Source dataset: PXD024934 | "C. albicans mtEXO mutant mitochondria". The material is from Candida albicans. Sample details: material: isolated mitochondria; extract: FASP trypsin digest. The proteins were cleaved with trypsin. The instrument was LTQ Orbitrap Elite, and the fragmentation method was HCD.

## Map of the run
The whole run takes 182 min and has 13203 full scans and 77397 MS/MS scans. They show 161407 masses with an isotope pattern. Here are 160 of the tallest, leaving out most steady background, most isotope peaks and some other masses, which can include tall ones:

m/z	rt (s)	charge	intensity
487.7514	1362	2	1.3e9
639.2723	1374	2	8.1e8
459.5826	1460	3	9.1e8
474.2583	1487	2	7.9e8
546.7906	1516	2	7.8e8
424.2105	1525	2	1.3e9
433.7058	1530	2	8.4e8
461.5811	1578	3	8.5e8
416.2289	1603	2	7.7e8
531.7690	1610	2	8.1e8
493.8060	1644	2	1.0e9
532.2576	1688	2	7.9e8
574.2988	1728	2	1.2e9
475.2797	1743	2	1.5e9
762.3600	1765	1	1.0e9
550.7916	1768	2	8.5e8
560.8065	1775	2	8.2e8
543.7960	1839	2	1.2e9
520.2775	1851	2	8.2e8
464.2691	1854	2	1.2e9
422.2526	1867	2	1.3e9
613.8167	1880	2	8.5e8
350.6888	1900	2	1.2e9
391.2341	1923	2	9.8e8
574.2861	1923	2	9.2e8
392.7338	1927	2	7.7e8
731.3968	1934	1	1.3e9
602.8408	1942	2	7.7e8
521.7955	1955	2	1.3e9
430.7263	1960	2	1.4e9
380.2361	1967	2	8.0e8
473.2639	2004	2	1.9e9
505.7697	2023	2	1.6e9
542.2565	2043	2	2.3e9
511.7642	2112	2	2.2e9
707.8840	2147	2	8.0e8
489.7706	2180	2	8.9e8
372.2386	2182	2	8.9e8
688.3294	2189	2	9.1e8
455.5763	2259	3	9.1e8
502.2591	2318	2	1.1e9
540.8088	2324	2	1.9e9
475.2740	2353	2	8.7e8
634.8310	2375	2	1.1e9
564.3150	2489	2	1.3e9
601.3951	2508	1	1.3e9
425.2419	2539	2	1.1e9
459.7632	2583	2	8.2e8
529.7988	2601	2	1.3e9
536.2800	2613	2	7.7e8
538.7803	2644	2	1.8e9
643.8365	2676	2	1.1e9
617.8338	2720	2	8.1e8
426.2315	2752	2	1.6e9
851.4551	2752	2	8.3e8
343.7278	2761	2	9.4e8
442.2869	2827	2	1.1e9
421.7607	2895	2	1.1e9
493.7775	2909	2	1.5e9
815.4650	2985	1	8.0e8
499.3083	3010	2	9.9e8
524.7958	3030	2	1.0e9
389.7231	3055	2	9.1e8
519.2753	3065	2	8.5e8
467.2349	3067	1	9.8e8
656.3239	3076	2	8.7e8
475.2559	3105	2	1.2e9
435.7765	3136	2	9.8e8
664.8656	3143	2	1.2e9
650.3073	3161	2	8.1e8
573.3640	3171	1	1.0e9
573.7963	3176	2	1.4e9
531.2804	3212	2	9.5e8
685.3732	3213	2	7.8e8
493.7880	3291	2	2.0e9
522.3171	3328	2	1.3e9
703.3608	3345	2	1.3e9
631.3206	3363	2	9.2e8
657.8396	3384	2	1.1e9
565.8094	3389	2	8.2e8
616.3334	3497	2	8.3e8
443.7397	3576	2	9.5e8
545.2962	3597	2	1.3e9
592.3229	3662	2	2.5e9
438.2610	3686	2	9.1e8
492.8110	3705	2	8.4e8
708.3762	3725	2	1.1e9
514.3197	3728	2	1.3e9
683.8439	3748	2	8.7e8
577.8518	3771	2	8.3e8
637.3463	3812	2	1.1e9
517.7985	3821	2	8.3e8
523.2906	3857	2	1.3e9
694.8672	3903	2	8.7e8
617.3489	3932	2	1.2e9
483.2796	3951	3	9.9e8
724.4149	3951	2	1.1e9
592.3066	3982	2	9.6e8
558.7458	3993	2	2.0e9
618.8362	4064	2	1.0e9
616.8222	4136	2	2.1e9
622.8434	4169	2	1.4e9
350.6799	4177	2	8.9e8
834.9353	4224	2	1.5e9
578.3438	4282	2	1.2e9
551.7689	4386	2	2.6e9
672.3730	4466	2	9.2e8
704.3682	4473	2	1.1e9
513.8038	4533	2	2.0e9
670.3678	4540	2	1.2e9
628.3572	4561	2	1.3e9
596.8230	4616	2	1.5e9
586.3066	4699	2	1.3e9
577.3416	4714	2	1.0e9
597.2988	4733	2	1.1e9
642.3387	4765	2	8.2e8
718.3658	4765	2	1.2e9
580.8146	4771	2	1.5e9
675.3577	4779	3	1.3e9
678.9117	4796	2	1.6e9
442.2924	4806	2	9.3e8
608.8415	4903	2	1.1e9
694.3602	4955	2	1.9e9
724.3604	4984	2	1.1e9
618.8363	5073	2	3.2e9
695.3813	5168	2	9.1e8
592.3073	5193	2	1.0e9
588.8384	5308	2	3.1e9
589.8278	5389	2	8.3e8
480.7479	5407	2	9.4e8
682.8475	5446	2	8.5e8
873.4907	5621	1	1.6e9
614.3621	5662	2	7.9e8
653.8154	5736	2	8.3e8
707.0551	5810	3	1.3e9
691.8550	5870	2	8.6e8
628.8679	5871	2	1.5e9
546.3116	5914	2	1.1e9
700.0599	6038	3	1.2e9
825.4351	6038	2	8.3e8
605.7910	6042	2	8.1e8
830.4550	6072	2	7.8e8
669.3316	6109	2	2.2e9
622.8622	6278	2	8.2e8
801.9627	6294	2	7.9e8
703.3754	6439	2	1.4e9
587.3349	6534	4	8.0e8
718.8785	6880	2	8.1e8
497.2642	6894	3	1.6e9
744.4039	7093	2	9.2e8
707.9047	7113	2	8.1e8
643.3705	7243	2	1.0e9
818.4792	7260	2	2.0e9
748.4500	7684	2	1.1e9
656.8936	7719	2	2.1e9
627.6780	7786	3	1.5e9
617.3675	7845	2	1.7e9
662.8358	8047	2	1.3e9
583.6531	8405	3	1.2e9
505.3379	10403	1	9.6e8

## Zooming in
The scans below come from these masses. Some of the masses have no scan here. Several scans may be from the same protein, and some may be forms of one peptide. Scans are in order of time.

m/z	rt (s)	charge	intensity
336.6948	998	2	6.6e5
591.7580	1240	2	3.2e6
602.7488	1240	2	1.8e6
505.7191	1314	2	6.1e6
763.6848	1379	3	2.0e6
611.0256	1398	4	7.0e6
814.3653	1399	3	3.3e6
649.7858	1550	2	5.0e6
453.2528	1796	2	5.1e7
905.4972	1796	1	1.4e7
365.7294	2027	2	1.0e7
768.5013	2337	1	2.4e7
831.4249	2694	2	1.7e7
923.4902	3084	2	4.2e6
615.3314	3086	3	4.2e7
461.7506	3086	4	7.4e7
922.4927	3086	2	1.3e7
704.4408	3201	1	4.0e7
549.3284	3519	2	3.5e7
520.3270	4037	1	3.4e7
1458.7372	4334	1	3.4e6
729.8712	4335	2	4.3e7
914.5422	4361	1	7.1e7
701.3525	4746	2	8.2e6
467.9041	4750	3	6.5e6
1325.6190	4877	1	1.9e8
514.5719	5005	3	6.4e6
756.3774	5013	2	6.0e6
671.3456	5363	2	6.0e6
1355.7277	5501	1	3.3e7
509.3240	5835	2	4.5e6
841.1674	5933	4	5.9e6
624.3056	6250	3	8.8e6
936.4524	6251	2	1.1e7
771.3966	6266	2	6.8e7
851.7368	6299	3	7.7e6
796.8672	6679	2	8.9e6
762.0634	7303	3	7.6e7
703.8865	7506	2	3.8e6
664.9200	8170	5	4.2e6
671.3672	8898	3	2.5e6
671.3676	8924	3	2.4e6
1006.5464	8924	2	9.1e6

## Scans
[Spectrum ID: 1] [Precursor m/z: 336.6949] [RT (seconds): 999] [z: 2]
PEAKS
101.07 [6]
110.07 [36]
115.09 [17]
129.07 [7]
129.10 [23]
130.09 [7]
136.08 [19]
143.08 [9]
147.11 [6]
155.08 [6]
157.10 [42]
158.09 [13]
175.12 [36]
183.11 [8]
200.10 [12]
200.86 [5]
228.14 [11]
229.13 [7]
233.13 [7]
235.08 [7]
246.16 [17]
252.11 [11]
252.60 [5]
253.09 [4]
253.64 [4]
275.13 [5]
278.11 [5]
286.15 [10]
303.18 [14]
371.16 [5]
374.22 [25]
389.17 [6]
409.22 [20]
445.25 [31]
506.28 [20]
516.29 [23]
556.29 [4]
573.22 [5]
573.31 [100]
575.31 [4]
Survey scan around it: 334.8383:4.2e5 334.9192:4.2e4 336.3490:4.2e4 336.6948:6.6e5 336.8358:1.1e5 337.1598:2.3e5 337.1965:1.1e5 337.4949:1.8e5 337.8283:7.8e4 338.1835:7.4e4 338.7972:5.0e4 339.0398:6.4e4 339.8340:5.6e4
Proposed sequence: VGAAAGAR (very high)
Protein: Abp1p (ABP1, Q5AFA8)
Labelled peaks: {"175.12": "y1", "246.16": "y2", "303.18": "y3", "374.22": "y4", "445.25": "y5", "516.29": "y6", "573.31": "y7", "157.10": "b2", "228.14": "b3", "158.09": "y1-NH3", "229.13": "y2-NH3", "286.15": "y3-NH3", "556.29": "y7-NH3", "409.22": "b6-H2O", "129.10": "a2", "101.07": "GA-CO internal", "115.09": "AA-CO internal", "129.07": "GA internal", "143.08": "AA internal", "200.10": "GAA internal"}

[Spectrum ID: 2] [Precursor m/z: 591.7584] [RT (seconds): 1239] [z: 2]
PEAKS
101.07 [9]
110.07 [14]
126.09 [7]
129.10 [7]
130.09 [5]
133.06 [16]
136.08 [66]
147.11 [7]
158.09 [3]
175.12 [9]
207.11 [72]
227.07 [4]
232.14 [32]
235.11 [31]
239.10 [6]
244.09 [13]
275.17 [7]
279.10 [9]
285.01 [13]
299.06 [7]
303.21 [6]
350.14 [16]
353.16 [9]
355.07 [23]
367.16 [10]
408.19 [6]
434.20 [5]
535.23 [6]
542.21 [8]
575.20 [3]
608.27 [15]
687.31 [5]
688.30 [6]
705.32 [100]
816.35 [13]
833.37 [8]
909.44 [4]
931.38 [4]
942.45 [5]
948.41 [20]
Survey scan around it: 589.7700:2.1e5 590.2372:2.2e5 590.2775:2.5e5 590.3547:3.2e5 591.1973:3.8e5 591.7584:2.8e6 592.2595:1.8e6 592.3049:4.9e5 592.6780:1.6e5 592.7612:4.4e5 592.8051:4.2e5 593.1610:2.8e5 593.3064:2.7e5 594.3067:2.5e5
Proposed sequence: AYDQPSSSDGR (very high)
Protein: Abp1p (ABP1, Q5AFA8)
Labelled peaks: {"175.12": "y1", "232.14": "y2", "434.20": "y4", "608.27": "y6", "705.32": "y7", "353.16": "y7 2+", "833.37": "y8", "948.41": "y9", "235.11": "b2", "350.14": "b3", "158.09": "y1-NH3", "687.31": "y7-H2O", "688.30": "y7-NH3", "816.35": "y8-NH3", "408.19": "y8-H2O 2+", "931.38": "y9-NH3", "207.11": "a2", "244.09": "DQ internal", "279.10": "YD internal", "101.07": "immonium Q", "136.08": "immonium Y"}

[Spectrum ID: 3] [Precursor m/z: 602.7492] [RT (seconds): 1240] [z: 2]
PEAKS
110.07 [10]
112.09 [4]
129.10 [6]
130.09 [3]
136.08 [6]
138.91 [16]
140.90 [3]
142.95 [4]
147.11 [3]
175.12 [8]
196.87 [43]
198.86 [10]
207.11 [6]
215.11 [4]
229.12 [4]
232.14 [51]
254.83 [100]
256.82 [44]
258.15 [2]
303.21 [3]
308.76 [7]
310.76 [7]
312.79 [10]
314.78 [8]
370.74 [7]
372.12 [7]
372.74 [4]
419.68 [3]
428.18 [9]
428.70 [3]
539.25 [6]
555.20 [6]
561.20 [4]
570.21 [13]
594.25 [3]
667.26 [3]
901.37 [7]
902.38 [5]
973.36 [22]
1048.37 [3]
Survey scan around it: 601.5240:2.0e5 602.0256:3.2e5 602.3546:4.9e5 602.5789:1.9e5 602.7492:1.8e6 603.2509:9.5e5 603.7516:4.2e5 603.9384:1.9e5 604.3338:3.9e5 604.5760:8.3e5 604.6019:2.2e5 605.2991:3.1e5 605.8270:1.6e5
Proposed sequence: unknown

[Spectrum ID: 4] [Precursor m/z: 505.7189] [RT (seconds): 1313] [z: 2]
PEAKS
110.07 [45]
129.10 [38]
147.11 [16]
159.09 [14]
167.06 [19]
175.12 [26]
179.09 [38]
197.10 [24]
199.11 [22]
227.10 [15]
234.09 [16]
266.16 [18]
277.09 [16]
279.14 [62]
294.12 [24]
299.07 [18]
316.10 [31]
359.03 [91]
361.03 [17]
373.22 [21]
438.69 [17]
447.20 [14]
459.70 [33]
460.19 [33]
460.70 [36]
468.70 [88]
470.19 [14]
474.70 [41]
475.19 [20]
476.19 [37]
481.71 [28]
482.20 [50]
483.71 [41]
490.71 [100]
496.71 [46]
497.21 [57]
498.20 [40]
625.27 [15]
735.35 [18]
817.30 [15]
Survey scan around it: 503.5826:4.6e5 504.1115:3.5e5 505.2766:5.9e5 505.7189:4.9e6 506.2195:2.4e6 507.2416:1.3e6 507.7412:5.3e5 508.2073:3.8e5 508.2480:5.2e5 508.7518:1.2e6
Proposed sequence: not identified

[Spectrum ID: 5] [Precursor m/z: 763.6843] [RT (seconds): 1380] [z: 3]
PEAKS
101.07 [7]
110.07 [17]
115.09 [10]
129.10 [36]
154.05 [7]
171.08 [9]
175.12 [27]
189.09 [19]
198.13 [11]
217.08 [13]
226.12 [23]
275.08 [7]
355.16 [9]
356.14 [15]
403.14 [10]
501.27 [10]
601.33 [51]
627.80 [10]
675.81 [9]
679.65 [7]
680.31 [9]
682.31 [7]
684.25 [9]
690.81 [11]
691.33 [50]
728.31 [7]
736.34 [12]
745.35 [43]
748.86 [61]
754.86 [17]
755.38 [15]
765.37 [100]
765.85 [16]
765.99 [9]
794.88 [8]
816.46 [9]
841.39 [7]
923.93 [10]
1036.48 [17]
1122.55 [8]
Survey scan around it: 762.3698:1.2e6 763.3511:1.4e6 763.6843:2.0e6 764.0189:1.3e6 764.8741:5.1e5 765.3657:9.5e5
Proposed sequence: SEPQEEKNDDDGQSKPLSER as its M+1 isotope (high)
Protein: Abp1p (ABP1, Q5AFA8)
Labelled peaks: {"175.12": "y1", "601.33": "y5", "816.46": "y7", "501.27": "y9 2+", "794.88": "y14 2+", "923.93": "y16 2+", "1036.48": "y18 2+", "691.33": "y18 3+", "217.08": "b2", "189.09": "a2", "355.16": "EPQ internal", "101.07": "immonium Q"}

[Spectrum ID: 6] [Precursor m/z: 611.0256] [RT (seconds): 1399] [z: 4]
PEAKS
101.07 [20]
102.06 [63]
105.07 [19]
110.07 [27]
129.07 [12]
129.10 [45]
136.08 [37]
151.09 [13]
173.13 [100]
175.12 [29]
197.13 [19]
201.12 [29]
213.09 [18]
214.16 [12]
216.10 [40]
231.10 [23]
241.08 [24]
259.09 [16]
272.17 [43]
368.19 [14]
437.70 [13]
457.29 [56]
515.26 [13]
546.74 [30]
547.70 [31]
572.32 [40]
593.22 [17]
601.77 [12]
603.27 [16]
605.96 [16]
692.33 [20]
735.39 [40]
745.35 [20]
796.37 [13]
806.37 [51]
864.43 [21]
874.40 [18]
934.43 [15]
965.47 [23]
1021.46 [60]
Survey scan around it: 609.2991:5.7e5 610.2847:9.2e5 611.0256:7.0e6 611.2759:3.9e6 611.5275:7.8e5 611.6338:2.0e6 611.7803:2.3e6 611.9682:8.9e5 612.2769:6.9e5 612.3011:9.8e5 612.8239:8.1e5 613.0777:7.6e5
Proposed sequence: KRDDTEESQEEETEYDGKPR (very high)
Protein: Coatomer subunit beta (SEC26, Q5A6M6)
Labelled peaks: {"175.12": "y1", "272.17": "y2", "457.29": "y4", "572.32": "y5", "735.39": "y6", "368.19": "y6 2+", "864.43": "y7", "965.47": "y8", "515.26": "b4", "745.35": "b6", "874.40": "b7", "437.70": "b7 2+", "603.27": "y10-H2O 2+", "101.07": "immonium Q", "102.06": "immonium E", "136.08": "immonium Y"}

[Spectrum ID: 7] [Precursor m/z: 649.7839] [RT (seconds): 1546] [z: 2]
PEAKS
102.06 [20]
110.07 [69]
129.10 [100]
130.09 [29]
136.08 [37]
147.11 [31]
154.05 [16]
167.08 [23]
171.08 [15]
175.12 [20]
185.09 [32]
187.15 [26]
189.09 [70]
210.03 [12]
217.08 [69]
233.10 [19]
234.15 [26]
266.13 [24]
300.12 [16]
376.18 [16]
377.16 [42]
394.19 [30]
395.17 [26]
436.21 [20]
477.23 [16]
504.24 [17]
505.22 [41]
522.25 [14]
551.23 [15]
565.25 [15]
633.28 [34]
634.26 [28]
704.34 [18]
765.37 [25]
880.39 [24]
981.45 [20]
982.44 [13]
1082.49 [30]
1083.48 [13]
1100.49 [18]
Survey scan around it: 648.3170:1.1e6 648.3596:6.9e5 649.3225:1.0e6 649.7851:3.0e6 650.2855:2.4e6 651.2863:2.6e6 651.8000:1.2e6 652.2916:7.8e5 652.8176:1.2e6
Proposed sequence: SETTDSLESDSK (very high)
Protein: Coatomer subunit beta (SEC26, Q5A6M6)
Labelled peaks: {"147.11": "y1", "234.15": "y2", "436.21": "y4", "565.25": "y5", "765.37": "y7", "880.39": "y8", "981.45": "y9", "1082.49": "y10", "217.08": "b2", "129.10": "y1-H2O", "130.09": "y1-NH3", "300.12": "b3-H2O", "189.09": "a2", "102.06": "immonium E"}

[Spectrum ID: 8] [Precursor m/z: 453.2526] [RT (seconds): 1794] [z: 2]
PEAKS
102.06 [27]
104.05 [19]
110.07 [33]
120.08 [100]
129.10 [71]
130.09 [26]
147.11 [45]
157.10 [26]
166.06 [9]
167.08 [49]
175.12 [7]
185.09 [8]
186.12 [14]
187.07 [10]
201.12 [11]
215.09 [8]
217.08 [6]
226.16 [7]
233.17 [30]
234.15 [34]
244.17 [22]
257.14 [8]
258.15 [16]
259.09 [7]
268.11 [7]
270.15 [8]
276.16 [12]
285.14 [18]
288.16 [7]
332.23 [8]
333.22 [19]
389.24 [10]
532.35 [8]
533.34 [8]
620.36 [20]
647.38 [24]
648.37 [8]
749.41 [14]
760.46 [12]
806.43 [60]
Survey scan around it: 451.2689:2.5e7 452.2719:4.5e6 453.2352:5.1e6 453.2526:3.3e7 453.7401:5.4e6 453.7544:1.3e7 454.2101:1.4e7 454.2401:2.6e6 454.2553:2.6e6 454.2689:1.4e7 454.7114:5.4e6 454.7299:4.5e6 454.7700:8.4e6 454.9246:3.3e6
Proposed sequence: VGESSLVSK (very high)
Protein: Coatomer subunit beta (SEC26, Q5A6M6)
Labelled peaks: {"147.11": "y1", "234.15": "y2", "333.22": "y3", "533.34": "y5", "620.36": "y6", "749.41": "y7", "806.43": "y8", "157.10": "b2", "130.09": "y1-NH3", "129.10": "a2", "258.15": "a3", "187.07": "GE internal", "201.12": "SL internal", "217.08": "ES internal", "270.15": "SSL-H2O internal", "288.16": "SSL internal", "102.06": "immonium E"}

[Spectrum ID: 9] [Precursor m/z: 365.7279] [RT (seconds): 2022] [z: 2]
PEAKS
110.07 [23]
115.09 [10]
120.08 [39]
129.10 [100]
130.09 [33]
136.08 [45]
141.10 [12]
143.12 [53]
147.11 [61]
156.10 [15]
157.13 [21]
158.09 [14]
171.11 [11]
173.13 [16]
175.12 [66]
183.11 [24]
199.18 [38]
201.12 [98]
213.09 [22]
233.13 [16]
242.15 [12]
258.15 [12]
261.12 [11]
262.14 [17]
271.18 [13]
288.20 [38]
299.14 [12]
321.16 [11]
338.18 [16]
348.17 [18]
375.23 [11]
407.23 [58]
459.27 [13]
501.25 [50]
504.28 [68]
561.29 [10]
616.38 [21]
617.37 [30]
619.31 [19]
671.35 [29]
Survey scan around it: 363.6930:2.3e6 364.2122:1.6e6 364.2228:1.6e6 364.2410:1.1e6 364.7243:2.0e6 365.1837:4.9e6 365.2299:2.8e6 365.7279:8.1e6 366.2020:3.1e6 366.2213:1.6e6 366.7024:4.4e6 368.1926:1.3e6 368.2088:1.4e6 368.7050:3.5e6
Proposed sequence: KAEALAK (low)
Protein: Coatomer subunit beta (SEC26, Q5A6M6), if the peptide is right
Labelled peaks: {"147.11": "y1", "129.10": "y1-H2O", "130.09": "y1-NH3", "201.12": "y2-NH3", "183.11": "b2-NH3"}

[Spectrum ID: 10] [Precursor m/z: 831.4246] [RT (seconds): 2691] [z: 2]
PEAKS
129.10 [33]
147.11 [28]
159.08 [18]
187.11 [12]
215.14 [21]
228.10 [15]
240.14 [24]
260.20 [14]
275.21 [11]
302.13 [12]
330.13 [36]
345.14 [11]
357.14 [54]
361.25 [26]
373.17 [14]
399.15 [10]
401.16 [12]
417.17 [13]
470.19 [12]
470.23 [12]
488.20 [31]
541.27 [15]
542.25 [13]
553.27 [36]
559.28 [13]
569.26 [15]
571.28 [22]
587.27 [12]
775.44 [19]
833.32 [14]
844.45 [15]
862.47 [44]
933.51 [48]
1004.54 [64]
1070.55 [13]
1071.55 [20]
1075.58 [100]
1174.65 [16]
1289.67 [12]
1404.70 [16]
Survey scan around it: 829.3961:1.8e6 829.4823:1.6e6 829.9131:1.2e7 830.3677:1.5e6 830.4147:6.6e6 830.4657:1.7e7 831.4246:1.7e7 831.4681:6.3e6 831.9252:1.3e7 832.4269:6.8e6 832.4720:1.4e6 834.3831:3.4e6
Proposed sequence: ASVDDVAAASGSNELKK (very high)
Protein: Coatomer subunit beta (SEC26, Q5A6M6)
Labelled peaks: {"147.11": "y1", "275.21": "y2", "775.44": "y7", "862.47": "y8", "933.51": "y9", "1004.54": "y10", "1075.58": "y11", "1174.65": "y12", "1289.67": "y13", "1404.70": "y14", "159.08": "b2", "373.17": "b4", "488.20": "b5", "587.27": "b6", "129.10": "y1-H2O", "240.14": "b3-H2O", "470.19": "b5-H2O", "569.26": "b6-H2O", "559.28": "a6", "187.11": "SV internal", "302.13": "SVD internal", "330.13": "VDD internal", "417.17": "SVDD internal"}

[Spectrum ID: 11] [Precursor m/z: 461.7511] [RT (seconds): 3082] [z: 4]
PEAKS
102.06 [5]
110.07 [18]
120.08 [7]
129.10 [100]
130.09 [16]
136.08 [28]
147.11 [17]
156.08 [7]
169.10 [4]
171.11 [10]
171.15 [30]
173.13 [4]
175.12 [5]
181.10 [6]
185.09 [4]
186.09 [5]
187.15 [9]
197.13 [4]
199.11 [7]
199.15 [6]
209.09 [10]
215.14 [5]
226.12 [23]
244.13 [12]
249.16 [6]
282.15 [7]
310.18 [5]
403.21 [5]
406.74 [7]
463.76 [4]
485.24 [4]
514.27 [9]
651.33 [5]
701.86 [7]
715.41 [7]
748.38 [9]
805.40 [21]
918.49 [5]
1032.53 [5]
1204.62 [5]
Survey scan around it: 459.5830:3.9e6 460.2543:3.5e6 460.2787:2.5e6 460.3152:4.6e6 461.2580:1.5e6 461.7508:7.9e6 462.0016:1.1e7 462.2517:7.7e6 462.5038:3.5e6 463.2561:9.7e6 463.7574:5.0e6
Proposed sequence: VVDKPTTANIGPHGFYK (very high)
Protein: Coatomer subunit beta (SEC26, Q5A6M6)
Labelled peaks: {"147.11": "y1", "310.18": "y2", "514.27": "y4", "651.33": "y5", "748.38": "y6", "805.40": "y7", "403.21": "y7 2+", "918.49": "y8", "1032.53": "y9", "1204.62": "y11", "701.86": "y13 2+", "199.15": "b2", "129.10": "y1-H2O", "130.09": "y1-NH3", "171.15": "a2", "171.11": "IG internal", "181.10": "PT-H2O internal", "186.09": "AN internal", "199.11": "PT internal", "244.13": "DK internal", "485.24": "PTTAN internal", "110.07": "immonium H", "120.08": "immonium F", "136.08": "immonium Y"}

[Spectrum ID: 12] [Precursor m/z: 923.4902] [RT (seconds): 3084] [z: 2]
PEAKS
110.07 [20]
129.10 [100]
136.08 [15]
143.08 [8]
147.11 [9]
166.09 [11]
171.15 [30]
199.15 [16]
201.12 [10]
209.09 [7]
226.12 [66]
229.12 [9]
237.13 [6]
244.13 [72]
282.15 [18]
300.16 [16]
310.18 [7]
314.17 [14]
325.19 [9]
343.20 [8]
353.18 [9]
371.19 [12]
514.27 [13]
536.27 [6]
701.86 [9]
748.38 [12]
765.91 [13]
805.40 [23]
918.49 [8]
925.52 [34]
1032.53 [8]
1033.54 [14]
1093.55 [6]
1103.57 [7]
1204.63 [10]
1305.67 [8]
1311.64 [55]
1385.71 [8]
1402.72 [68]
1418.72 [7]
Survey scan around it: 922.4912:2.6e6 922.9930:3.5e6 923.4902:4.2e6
Proposed sequence: VVDKPTTANIGPHGFYK as its M+2 isotope (high)
Protein: Coatomer subunit beta (SEC26, Q5A6M6)
Labelled peaks: {"147.11": "y1", "310.18": "y2", "514.27": "y4", "748.38": "y6", "805.40": "y7", "918.49": "y8", "1032.53": "y9", "1103.57": "y10", "1204.63": "y11", "1305.67": "y12", "1402.72": "y13", "701.86": "y13 2+", "765.91": "y14 2+", "199.15": "b2", "314.17": "b3", "129.10": "y1-H2O", "1385.71": "y13-NH3", "171.15": "a2", "282.15": "PTT-H2O internal", "300.16": "PTT internal", "343.20": "VDK internal", "371.19": "PTTA internal", "110.07": "immonium H", "136.08": "immonium Y"}

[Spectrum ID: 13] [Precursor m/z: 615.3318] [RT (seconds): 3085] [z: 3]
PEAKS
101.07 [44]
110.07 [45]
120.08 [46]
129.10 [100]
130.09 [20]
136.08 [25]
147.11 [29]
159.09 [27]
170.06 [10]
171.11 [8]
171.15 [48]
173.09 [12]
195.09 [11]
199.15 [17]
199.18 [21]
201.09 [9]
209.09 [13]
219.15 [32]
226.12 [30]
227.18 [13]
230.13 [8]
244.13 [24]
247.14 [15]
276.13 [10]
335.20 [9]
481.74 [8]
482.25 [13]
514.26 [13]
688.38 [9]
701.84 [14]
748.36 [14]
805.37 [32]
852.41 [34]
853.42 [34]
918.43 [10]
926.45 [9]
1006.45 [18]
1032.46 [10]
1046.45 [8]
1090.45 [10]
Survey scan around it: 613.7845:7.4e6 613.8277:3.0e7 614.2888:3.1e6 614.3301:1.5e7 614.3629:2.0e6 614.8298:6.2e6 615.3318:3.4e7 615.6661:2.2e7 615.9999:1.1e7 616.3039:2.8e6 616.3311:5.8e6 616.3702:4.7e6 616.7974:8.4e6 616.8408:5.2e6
Same neutral mass as scan 11, at another charge and at about the same time. Shared peaks include scan 11's b2, y1 and y4.
Proposed sequence: VVDKPTTANIGPHGFYK (low)
Protein: Coatomer subunit beta (SEC26, Q5A6M6), if the peptide is right
Labelled peaks: {"147.11": "y1", "514.26": "y4", "199.15": "b2", "129.10": "y1-H2O", "130.09": "y1-NH3", "171.15": "a2", "110.07": "immonium H", "120.08": "immonium F", "136.08": "immonium Y"}

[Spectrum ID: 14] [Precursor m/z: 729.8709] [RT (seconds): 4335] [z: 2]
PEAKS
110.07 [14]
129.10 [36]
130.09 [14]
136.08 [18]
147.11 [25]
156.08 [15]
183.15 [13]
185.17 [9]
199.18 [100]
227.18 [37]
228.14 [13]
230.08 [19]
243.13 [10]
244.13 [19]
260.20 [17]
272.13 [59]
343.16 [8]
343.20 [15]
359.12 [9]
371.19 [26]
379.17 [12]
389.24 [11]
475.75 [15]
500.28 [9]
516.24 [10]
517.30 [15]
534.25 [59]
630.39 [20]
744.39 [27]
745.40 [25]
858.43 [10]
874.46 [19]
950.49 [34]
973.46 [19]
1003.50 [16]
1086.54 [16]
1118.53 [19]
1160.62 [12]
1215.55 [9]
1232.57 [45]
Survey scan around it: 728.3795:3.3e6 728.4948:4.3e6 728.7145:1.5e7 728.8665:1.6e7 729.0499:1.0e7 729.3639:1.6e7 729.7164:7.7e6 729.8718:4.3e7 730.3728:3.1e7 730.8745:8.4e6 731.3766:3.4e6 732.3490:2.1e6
Proposed sequence: ILNDEEDLQEIK (very high)
Protein: Coatomer subunit beta (SEC26, Q5A6M6)
Labelled peaks: {"147.11": "y1", "260.20": "y2", "389.24": "y3", "517.30": "y4", "630.39": "y5", "874.46": "y7", "1003.50": "y8", "1118.53": "y9", "1232.57": "y10", "227.18": "b2", "129.10": "y1-H2O", "130.09": "y1-NH3", "1215.55": "y10-NH3", "199.18": "a2", "228.14": "LN internal", "230.08": "ND internal", "243.13": "EI internal", "343.16": "LND internal", "359.12": "NDE internal", "371.19": "LQE internal"}

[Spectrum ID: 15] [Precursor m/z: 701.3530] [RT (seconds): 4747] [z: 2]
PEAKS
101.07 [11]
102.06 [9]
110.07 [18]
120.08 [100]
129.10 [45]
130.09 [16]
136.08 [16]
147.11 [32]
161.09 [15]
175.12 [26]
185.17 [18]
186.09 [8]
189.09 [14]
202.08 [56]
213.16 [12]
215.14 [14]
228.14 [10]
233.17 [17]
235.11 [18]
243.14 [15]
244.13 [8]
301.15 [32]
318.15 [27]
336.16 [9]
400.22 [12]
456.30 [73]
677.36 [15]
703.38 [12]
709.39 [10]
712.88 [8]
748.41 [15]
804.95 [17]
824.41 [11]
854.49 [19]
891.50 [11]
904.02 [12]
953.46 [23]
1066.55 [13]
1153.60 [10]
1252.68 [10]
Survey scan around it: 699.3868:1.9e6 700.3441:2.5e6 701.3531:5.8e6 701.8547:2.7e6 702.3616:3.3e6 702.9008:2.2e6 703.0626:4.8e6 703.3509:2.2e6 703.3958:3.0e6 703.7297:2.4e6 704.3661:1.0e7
Proposed sequence: TSFLEDTKDAFK (very high)
Protein: Coatomer subunit beta (SEC26, Q5A6M6)
Labelled peaks: {"147.11": "y1", "709.39": "y6", "824.41": "y7", "953.46": "y8", "1066.55": "y9", "189.09": "b2", "336.16": "b3", "129.10": "y1-H2O", "130.09": "y1-NH3", "318.15": "b3-H2O", "161.09": "a2", "102.06": "immonium E", "120.08": "immonium F"}

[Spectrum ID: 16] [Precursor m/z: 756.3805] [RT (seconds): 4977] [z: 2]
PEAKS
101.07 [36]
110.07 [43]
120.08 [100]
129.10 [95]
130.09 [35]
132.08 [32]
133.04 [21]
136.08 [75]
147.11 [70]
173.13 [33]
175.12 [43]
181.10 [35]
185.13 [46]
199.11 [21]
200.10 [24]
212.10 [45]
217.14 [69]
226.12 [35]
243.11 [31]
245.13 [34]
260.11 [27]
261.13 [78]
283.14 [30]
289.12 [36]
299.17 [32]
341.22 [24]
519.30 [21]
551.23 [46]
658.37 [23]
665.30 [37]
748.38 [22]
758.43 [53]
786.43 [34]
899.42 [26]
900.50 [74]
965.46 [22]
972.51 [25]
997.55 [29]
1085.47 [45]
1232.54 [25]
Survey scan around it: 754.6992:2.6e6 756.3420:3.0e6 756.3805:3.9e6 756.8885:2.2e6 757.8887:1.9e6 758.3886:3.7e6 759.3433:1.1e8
Proposed sequence: GDPNATFVVYSVDK (low); else KPVTDAENC[Carbamidomethyl]HLAR as its M+1 isotope (very low)
Protein: Abp1p (ABP1, Q5AFA8), if the peptide is right
Labelled peaks (top candidate): {"147.11": "y1", "129.10": "y1-H2O", "130.09": "y1-NH3", "120.08": "immonium F", "136.08": "immonium Y"}

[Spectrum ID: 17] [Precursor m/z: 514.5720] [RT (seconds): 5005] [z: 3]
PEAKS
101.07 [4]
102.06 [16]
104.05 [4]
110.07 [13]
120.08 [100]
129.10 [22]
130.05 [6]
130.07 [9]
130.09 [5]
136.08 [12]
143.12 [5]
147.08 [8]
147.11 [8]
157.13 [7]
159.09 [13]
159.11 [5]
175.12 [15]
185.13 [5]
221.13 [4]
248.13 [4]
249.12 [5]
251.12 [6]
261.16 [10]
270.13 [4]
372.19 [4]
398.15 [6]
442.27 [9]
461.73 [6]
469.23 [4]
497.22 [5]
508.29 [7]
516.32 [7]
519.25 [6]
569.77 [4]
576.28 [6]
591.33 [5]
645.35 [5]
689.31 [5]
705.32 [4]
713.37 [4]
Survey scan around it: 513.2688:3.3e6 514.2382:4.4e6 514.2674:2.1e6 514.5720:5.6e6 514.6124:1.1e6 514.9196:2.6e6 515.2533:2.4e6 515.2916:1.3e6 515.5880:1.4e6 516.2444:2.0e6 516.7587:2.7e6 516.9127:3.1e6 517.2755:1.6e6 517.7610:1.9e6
Proposed sequence: KMWNEFEWENK as its M+1 isotope (high)
Protein: Coatomer subunit beta (SEC26, Q5A6M6)
Labelled peaks: {"147.11": "y1", "261.16": "y2", "576.28": "y4", "705.32": "y5", "689.31": "b5", "129.10": "y1-H2O", "130.09": "y1-NH3", "372.19": "y3-H2O", "102.06": "immonium E", "104.05": "immonium M", "120.08": "immonium F", "159.09": "immonium W"}

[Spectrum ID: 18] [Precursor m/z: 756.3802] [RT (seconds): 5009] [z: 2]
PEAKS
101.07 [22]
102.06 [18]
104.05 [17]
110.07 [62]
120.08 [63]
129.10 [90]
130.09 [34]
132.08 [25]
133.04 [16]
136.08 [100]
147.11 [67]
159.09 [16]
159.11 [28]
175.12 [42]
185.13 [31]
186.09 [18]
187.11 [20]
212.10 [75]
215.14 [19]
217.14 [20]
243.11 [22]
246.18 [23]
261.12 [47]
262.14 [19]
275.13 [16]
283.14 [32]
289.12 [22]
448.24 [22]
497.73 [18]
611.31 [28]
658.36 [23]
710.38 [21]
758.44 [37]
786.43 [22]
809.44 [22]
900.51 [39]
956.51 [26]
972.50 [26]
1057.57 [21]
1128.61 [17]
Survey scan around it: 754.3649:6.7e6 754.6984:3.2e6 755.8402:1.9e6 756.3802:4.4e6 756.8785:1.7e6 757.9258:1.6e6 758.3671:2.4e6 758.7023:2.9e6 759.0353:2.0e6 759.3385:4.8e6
Proposed sequence: GDPNATFVVYSVDK (very high)
Protein: Abp1p (ABP1, Q5AFA8)
Labelled peaks: {"147.11": "y1", "262.14": "y2", "448.24": "y4", "611.31": "y5", "710.38": "y6", "809.44": "y7", "956.51": "y8", "1057.57": "y9", "1128.61": "y10", "129.10": "y1-H2O", "130.09": "y1-NH3", "283.14": "PNA internal", "120.08": "immonium F", "136.08": "immonium Y"}

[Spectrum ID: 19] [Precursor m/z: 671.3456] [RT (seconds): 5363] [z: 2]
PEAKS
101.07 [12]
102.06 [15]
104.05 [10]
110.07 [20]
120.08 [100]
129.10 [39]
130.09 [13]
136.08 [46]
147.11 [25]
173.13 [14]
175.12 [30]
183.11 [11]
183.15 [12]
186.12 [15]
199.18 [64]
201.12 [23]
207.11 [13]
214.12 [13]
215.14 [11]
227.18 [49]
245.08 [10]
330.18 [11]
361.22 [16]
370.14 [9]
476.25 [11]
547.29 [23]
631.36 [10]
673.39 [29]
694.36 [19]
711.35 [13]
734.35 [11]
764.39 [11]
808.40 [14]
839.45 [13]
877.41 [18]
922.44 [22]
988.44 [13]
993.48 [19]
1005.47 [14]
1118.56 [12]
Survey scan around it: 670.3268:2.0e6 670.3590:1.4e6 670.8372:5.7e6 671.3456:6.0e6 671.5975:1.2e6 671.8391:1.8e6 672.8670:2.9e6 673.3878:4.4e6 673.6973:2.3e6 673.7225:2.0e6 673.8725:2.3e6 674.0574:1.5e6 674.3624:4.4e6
Proposed sequence: LSFANNFADVSR as its M+1 isotope (high)
Protein: Abp1p (ABP1, Q5AFA8)
Labelled peaks: {"175.12": "y1", "361.22": "y3", "476.25": "y4", "547.29": "y5", "694.36": "y6", "808.40": "y7", "922.44": "y8", "993.48": "y9", "201.12": "b2", "183.11": "b2-H2O", "330.18": "b3-H2O", "173.13": "a2", "120.08": "immonium F"}

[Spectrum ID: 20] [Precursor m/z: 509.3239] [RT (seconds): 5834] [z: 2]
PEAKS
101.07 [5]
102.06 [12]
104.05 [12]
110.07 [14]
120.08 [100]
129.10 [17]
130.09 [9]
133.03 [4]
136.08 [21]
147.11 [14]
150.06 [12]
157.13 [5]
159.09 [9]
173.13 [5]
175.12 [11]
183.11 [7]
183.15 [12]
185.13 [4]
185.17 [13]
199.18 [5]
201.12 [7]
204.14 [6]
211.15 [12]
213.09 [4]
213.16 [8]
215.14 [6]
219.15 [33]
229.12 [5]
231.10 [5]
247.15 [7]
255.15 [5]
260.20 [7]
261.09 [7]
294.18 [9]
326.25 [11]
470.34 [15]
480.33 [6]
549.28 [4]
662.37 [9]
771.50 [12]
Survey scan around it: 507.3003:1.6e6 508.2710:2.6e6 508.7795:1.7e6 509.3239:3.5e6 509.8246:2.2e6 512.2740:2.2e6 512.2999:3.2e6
Proposed sequence: FVTSLPIIK (very high)
Protein: Uncharacterized protein (CAALFM_C105740CA, A0A1D8PDN0)
Labelled peaks: {"147.11": "y1", "260.20": "y2", "470.34": "y4", "771.50": "y7", "247.15": "b2", "129.10": "y1-H2O", "130.09": "y1-NH3", "219.15": "a2", "173.13": "VT-CO internal", "183.11": "VT-H2O internal", "183.15": "LP-CO internal", "201.12": "VT internal", "211.15": "LP internal", "120.08": "immonium F"}

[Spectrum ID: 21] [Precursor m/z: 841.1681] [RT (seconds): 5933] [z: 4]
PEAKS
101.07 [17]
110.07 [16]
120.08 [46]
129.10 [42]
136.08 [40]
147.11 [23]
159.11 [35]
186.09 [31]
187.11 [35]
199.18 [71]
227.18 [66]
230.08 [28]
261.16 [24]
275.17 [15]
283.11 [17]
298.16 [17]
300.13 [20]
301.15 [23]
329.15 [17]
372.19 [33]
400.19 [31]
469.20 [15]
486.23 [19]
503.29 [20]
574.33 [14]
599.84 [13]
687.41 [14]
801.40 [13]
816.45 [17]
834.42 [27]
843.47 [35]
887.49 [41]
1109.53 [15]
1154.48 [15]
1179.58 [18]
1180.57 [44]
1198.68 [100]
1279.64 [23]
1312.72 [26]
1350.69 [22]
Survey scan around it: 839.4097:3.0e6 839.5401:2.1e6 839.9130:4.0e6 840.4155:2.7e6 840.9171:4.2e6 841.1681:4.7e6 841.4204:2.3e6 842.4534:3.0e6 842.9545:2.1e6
Proposed sequence: IIVFNQDGQIVEDGKFNELHNDPNSQFNK as its M+2 isotope (low)
Protein: ATP-dependent permease MDL1 (MDL1, P97998), if the peptide is right
Labelled peaks: {"147.11": "y1", "261.16": "y2", "834.42": "y7", "227.18": "b2", "129.10": "y1-H2O", "199.18": "a2", "301.15": "DGK internal", "101.07": "immonium Q", "110.07": "immonium H", "120.08": "immonium F"}

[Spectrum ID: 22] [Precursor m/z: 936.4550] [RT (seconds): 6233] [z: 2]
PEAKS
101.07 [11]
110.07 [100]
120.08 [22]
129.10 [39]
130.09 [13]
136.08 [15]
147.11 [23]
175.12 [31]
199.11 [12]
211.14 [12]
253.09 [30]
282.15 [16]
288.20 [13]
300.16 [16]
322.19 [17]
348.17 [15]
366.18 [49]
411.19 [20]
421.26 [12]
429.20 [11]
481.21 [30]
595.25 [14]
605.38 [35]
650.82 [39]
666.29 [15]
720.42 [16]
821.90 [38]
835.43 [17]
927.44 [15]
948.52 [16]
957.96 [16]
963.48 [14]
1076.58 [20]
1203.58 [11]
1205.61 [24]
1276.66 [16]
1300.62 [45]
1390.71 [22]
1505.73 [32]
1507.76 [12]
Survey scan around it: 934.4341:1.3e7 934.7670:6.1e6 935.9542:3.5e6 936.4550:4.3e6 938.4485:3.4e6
Proposed sequence: DLHDNAEQIDDAIVFR as its M+1 isotope (very high)
Protein: Coatomer subunit beta (SEC26, Q5A6M6)
Labelled peaks: {"175.12": "y1", "322.19": "y2", "421.26": "y3", "605.38": "y5", "835.43": "y7", "948.52": "y8", "1076.58": "y9", "1205.61": "y10", "1276.66": "y11", "1390.71": "y12", "1505.73": "y13", "821.90": "y14 2+", "366.18": "b3", "481.21": "b4", "595.25": "b5", "666.29": "b6", "348.17": "b3-H2O", "927.44": "p-NH3 2+", "253.09": "HD internal", "300.16": "DAI internal", "101.07": "immonium Q", "110.07": "immonium H", "120.08": "immonium F"}

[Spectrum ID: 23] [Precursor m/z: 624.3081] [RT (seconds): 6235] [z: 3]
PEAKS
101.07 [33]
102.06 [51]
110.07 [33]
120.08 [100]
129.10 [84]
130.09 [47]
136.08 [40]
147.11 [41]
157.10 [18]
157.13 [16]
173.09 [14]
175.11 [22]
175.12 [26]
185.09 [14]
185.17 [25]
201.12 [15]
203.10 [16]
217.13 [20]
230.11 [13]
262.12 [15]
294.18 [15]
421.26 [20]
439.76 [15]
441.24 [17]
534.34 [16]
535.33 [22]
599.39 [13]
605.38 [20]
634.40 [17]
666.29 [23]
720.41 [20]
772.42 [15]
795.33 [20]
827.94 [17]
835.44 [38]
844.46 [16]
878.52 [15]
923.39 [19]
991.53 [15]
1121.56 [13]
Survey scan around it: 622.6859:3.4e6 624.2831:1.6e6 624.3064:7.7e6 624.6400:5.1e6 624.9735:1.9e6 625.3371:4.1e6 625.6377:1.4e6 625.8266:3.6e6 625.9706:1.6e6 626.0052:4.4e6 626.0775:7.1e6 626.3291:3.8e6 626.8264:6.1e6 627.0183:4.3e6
Proposed sequence: DLHDNAEQIDDAIVFR (very high)
Protein: Coatomer subunit beta (SEC26, Q5A6M6)
Labelled peaks: {"175.12": "y1", "421.26": "y3", "534.34": "y4", "605.38": "y5", "720.41": "y6", "835.44": "y7", "666.29": "b6", "795.33": "b7", "923.39": "b8", "201.12": "a2", "101.07": "immonium Q", "102.06": "immonium E", "110.07": "immonium H", "120.08": "immonium F"}

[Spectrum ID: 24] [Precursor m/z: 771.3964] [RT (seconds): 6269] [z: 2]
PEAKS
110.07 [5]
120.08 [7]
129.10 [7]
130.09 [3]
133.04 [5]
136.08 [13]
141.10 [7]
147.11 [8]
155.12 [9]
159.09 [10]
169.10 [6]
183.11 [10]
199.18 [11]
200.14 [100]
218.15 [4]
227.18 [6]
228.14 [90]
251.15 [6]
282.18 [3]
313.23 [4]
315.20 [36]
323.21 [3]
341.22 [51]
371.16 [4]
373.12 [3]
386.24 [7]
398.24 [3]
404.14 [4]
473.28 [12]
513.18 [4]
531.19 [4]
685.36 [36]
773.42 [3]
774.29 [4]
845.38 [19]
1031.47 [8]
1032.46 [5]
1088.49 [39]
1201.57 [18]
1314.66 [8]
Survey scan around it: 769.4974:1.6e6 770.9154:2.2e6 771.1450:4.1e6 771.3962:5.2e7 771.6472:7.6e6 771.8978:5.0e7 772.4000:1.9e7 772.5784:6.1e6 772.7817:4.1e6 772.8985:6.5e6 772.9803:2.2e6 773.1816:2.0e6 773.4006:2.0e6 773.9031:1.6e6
Proposed sequence: NILLGWC[Carbamidomethyl]PDSAPAK (very high)
Protein: Abp1p (ABP1, Q5AFA8)
Labelled peaks: {"147.11": "y1", "218.15": "y2", "315.20": "y3", "386.24": "y4", "473.28": "y5", "685.36": "y7", "845.38": "y8", "1031.47": "y9", "1088.49": "y10", "1201.57": "y11", "1314.66": "y12", "228.14": "b2", "341.22": "b3", "129.10": "y1-H2O", "130.09": "y1-NH3", "323.21": "b3-H2O", "200.14": "a2", "313.23": "a3", "141.10": "AP-CO internal", "169.10": "AP internal", "199.18": "IL-CO internal", "227.18": "IL internal", "371.16": "PDSA internal", "373.12": "C[Carbamidomethyl]PD internal", "404.14": "GWC[Carbamidomethyl] internal", "133.04": "immonium C(cam)", "159.09": "immonium W"}

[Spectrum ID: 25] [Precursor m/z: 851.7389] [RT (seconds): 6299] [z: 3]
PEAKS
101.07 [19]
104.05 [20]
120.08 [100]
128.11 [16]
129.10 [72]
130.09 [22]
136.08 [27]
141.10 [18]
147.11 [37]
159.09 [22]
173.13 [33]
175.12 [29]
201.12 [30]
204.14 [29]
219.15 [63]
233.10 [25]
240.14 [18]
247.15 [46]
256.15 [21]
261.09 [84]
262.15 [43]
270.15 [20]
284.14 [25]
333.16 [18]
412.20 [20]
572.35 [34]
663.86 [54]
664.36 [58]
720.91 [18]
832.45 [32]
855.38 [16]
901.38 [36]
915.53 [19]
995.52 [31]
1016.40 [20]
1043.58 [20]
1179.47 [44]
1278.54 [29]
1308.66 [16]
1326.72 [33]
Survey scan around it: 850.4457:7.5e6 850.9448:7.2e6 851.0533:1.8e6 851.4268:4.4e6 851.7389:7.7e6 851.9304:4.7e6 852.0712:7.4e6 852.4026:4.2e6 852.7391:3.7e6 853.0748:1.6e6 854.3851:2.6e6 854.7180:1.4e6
Proposed sequence: VTSADTGVIFGNIVYDGQHSDDSR (high)
Protein: Coatomer subunit beta (SEC26, Q5A6M6)
Labelled peaks: {"175.12": "y1", "262.15": "y2", "901.38": "y8", "1016.40": "y9", "1179.47": "y10", "1278.54": "y11", "855.38": "y15 2+", "201.12": "b2", "270.15": "b3-H2O", "173.13": "a2", "101.07": "immonium Q", "120.08": "immonium F", "136.08": "immonium Y"}

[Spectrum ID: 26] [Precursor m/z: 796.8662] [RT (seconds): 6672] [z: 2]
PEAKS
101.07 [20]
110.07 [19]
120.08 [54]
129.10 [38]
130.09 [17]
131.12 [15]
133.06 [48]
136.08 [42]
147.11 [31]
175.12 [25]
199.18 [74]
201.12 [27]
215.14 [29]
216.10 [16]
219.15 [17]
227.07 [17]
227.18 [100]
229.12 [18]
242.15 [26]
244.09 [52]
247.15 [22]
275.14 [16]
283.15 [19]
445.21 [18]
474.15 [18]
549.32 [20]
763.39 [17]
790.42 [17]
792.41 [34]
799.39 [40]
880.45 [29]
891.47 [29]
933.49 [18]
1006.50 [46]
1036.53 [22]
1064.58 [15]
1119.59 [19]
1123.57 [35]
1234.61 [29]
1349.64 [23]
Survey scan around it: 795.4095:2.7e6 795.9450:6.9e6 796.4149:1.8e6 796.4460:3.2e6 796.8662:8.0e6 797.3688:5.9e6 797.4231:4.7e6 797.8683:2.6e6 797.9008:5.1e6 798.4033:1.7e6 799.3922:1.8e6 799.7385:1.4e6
Proposed sequence: DQDDLDVNEFLNR (very high)
Protein: Abp1p (ABP1, Q5AFA8)
Labelled peaks: {"175.12": "y1", "549.32": "y4", "792.41": "y6", "891.47": "y7", "1006.50": "y8", "1119.59": "y9", "1234.61": "y10", "1349.64": "y11", "244.09": "b2", "474.15": "b4", "227.07": "b2-NH3", "216.10": "a2", "101.07": "immonium Q", "120.08": "immonium F"}

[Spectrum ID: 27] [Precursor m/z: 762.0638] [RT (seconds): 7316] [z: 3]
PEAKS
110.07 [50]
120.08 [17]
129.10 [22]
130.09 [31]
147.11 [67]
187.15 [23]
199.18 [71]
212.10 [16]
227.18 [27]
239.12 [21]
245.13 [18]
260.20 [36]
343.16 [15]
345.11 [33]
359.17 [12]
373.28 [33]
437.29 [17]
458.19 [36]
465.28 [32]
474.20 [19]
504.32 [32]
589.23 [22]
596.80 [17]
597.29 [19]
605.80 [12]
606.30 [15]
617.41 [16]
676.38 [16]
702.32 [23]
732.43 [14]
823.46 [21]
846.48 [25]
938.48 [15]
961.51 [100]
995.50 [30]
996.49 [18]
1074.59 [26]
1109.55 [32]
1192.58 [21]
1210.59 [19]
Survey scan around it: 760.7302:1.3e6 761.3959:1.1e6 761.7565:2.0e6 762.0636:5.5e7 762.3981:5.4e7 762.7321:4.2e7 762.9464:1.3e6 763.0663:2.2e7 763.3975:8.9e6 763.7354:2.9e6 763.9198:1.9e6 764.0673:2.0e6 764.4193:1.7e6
Proposed sequence: unidentified

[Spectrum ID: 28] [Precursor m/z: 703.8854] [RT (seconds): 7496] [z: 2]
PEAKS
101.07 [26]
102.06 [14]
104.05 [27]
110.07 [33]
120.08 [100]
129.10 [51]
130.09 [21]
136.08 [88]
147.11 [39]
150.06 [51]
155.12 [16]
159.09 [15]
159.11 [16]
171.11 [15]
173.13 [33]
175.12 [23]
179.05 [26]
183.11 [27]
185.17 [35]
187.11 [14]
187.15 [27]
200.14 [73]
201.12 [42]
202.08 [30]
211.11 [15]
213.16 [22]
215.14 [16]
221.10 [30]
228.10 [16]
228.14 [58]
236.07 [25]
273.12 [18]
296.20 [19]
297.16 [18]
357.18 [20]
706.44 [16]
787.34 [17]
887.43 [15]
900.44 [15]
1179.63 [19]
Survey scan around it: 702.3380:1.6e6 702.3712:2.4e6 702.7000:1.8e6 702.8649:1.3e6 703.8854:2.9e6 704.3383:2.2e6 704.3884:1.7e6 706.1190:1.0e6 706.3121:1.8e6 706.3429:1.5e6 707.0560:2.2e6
Proposed sequence: NLSVEFATLGDLK (low)
Protein: Coatomer subunit beta (SEC26, Q5A6M6), if the peptide is right
Labelled peaks: {"147.11": "y1", "1179.63": "y11", "228.14": "b2", "129.10": "y1-H2O", "130.09": "y1-NH3", "211.11": "b2-NH3", "297.16": "b3-H2O", "200.14": "a2", "102.06": "immonium E", "120.08": "immonium F"}

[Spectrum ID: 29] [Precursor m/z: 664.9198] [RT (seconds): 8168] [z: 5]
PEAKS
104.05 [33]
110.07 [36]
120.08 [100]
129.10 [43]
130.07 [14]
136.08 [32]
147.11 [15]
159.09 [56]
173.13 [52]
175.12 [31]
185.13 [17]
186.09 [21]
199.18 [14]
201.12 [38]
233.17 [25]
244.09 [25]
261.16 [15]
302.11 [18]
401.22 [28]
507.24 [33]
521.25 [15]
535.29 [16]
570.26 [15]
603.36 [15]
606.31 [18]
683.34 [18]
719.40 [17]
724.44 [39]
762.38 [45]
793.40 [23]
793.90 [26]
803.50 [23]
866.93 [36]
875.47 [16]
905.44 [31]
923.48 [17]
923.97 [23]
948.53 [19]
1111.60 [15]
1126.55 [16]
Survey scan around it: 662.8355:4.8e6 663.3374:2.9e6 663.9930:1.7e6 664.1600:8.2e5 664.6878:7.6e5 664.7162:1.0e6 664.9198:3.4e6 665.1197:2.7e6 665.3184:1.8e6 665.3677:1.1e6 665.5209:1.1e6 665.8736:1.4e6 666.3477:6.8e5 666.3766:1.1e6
Proposed sequence: unknown

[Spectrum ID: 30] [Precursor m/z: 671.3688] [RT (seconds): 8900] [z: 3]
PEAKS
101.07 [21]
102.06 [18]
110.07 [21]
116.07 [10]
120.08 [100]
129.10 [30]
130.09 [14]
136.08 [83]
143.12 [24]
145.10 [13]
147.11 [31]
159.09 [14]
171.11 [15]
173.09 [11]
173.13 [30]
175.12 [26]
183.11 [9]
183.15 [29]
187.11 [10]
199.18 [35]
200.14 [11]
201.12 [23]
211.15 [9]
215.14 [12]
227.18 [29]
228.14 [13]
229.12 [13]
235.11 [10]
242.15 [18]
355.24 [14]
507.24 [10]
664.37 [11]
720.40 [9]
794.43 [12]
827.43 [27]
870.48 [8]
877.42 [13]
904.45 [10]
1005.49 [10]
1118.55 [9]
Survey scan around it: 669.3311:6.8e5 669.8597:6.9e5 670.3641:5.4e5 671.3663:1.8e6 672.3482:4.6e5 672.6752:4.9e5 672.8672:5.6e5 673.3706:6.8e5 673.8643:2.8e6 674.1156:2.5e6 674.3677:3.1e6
Proposed sequence: IIQLTGFSDPIYAEAFVK (high)
Protein: Coatomer subunit beta (SEC26, Q5A6M6)
Labelled peaks: {"147.11": "y1", "664.37": "y6", "827.43": "y7", "227.18": "b2", "355.24": "b3", "129.10": "y1-H2O", "130.09": "y1-NH3", "199.18": "a2", "183.15": "PI-CO internal", "211.15": "PI internal", "215.14": "LT internal", "235.11": "FS internal", "242.15": "IQ internal", "101.07": "immonium Q", "102.06": "immonium E", "120.08": "immonium F", "136.08": "immonium Y"}

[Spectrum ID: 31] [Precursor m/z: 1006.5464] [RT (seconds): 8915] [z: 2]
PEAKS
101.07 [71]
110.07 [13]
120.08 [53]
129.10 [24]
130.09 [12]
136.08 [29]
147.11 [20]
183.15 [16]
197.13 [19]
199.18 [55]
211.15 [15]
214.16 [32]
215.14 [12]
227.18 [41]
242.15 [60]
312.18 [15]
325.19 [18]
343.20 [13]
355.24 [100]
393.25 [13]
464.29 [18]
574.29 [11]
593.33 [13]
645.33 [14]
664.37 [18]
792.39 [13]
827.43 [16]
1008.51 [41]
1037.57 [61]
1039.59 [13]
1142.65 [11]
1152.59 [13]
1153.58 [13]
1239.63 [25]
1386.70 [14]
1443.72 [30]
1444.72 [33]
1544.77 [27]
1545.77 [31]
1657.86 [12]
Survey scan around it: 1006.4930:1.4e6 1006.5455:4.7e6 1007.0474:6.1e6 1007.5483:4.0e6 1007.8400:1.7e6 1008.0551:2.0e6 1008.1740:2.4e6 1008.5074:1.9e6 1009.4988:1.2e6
Same neutral mass as scan 30, in a different charge state and at about the same time. The peaks in common include that scan's b2, b3, y1, y6 and y7.
Proposed sequence: IIQLTGFSDPIYAEAFVK (very high)
Protein: Coatomer subunit beta (SEC26, Q5A6M6)
Labelled peaks: {"147.11": "y1", "393.25": "y3", "464.29": "y4", "593.33": "y5", "664.37": "y6", "827.43": "y7", "1037.57": "y9", "1239.63": "y11", "1386.70": "y12", "1443.72": "y13", "1544.77": "y14", "1657.86": "y15", "227.18": "b2", "355.24": "b3", "129.10": "y1-H2O", "130.09": "y1-NH3", "199.18": "a2", "183.15": "PI-CO internal", "197.13": "LT-H2O internal", "211.15": "PI internal", "214.16": "IQ-CO internal", "215.14": "LT internal", "242.15": "IQ internal", "325.19": "QLT-H2O internal", "343.20": "QLT internal", "574.29": "PIYAE internal", "645.33": "PIYAEA internal", "101.07": "immonium Q", "120.08": "immonium F", "136.08": "immonium Y", "1444.72": "y13 13C", "1545.77": "y14 13C"}

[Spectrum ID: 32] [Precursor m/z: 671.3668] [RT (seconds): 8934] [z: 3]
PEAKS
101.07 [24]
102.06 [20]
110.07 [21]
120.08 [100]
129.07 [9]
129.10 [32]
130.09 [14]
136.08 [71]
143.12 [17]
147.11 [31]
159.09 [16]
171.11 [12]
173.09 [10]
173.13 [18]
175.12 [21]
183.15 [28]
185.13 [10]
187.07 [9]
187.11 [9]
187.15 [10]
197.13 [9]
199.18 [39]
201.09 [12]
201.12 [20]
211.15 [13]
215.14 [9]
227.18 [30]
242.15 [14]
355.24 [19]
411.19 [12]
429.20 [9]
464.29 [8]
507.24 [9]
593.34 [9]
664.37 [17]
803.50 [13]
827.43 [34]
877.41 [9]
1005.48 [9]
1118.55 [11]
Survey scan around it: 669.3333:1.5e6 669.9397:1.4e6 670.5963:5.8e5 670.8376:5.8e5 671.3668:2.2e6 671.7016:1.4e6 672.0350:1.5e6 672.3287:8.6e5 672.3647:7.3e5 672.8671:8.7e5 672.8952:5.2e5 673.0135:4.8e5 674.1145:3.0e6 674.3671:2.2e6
Same neutral mass as scan 31, in a different charge state and at about the same time. Recurring here: scan 31's b2, b3, y1, y4, y5, y6 and y7.
Proposed sequence: IIQLTGFSDPIYAEAFVK (high)
Protein: Coatomer subunit beta (SEC26, Q5A6M6)
Labelled peaks: {"147.11": "y1", "197.13": "y3 2+", "464.29": "y4", "593.34": "y5", "664.37": "y6", "827.43": "y7", "227.18": "b2", "355.24": "b3", "129.10": "y1-H2O", "130.09": "y1-NH3", "199.18": "a2", "173.09": "AE-CO internal", "183.15": "PI-CO internal", "187.15": "LT-CO internal", "201.09": "AE internal", "211.15": "PI internal", "215.14": "LT internal", "242.15": "IQ internal", "101.07": "immonium Q", "102.06": "immonium E", "120.08": "immonium F", "136.08": "immonium Y"}

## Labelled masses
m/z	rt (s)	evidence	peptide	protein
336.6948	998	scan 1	VGAAAGAR	ABP1
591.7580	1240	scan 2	AYDQPSSSDGR	ABP1
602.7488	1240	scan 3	no label	-
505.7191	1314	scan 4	no label	-
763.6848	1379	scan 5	SEPQEEKNDDDGQSKPLSER as its M+1 isotope	ABP1
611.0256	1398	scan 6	KRDDTEESQEEETEYDGKPR	SEC26
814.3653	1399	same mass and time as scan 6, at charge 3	KRDDTEESQEEETEYDGKPR	SEC26
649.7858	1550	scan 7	SETTDSLESDSK	SEC26
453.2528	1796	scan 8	VGESSLVSK	SEC26
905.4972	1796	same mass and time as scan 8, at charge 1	VGESSLVSK	SEC26
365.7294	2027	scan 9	KAEALAK (uncertain)	SEC26, if the peptide is right
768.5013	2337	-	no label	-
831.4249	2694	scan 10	ASVDDVAAASGSNELKK	SEC26
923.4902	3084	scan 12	VVDKPTTANIGPHGFYK as its M+2 isotope	SEC26
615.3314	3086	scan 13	VVDKPTTANIGPHGFYK (uncertain)	SEC26, if the peptide is right
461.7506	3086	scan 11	VVDKPTTANIGPHGFYK	SEC26
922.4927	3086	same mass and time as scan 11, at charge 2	VVDKPTTANIGPHGFYK	SEC26
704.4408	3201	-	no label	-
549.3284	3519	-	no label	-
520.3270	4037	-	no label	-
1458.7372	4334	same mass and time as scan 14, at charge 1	ILNDEEDLQEIK	SEC26
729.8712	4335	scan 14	ILNDEEDLQEIK	SEC26
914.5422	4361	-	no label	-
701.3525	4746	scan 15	TSFLEDTKDAFK	SEC26
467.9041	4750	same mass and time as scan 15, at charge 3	TSFLEDTKDAFK	SEC26
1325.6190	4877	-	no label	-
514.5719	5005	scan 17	KMWNEFEWENK as its M+1 isotope	SEC26
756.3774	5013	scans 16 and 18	GDPNATFVVYSVDK	ABP1
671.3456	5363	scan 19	LSFANNFADVSR as its M+1 isotope	ABP1
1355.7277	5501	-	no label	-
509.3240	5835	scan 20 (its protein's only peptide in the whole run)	FVTSLPIIK	Uncharacterized protein (A0A1D8PDN0) (rests on one peptide)
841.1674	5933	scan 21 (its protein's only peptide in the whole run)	IIVFNQDGQIVEDGKFNELHNDPNSQFNK as its M+2 isotope (uncertain)	MDL1, if the peptide is right (rests on one peptide)
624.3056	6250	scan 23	DLHDNAEQIDDAIVFR	SEC26
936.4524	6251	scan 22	DLHDNAEQIDDAIVFR as its M+1 isotope	SEC26
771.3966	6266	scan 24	NILLGWC[Carbamidomethyl]PDSAPAK	ABP1
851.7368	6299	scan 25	VTSADTGVIFGNIVYDGQHSDDSR	SEC26
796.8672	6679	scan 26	DQDDLDVNEFLNR	ABP1
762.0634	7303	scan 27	no label	-
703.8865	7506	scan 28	NLSVEFATLGDLK (uncertain)	SEC26, if the peptide is right
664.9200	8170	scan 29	no label	-
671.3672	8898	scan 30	IIQLTGFSDPIYAEAFVK	SEC26
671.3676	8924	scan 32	IIQLTGFSDPIYAEAFVK	SEC26
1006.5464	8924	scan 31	IIQLTGFSDPIYAEAFVK	SEC26

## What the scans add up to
- Scans 1, 2, 5, 18, 19, 24 and 26: 7 peptides of Abp1p (ABP1, Q5AFA8). These scans cover residues 23-36, 79-92, 95-106, 119-139, 249-268 and 271-281 of its 648 residues. Scan 16 may belong here too.
- Scans 6, 7, 8, 10, 11, 12, 14, 15, 17, 22, 23, 25, 30, 31 and 32: 11 peptides of Coatomer subunit beta (SEC26, Q5A6M6). These scans cover residues 491-510, 530-541, 598-606, 622-645, 662-677, 688-704, 714-731, 766-782, 789-812 and 839-849 of its 952 residues. Scans 9, 13 and 28 may belong here too.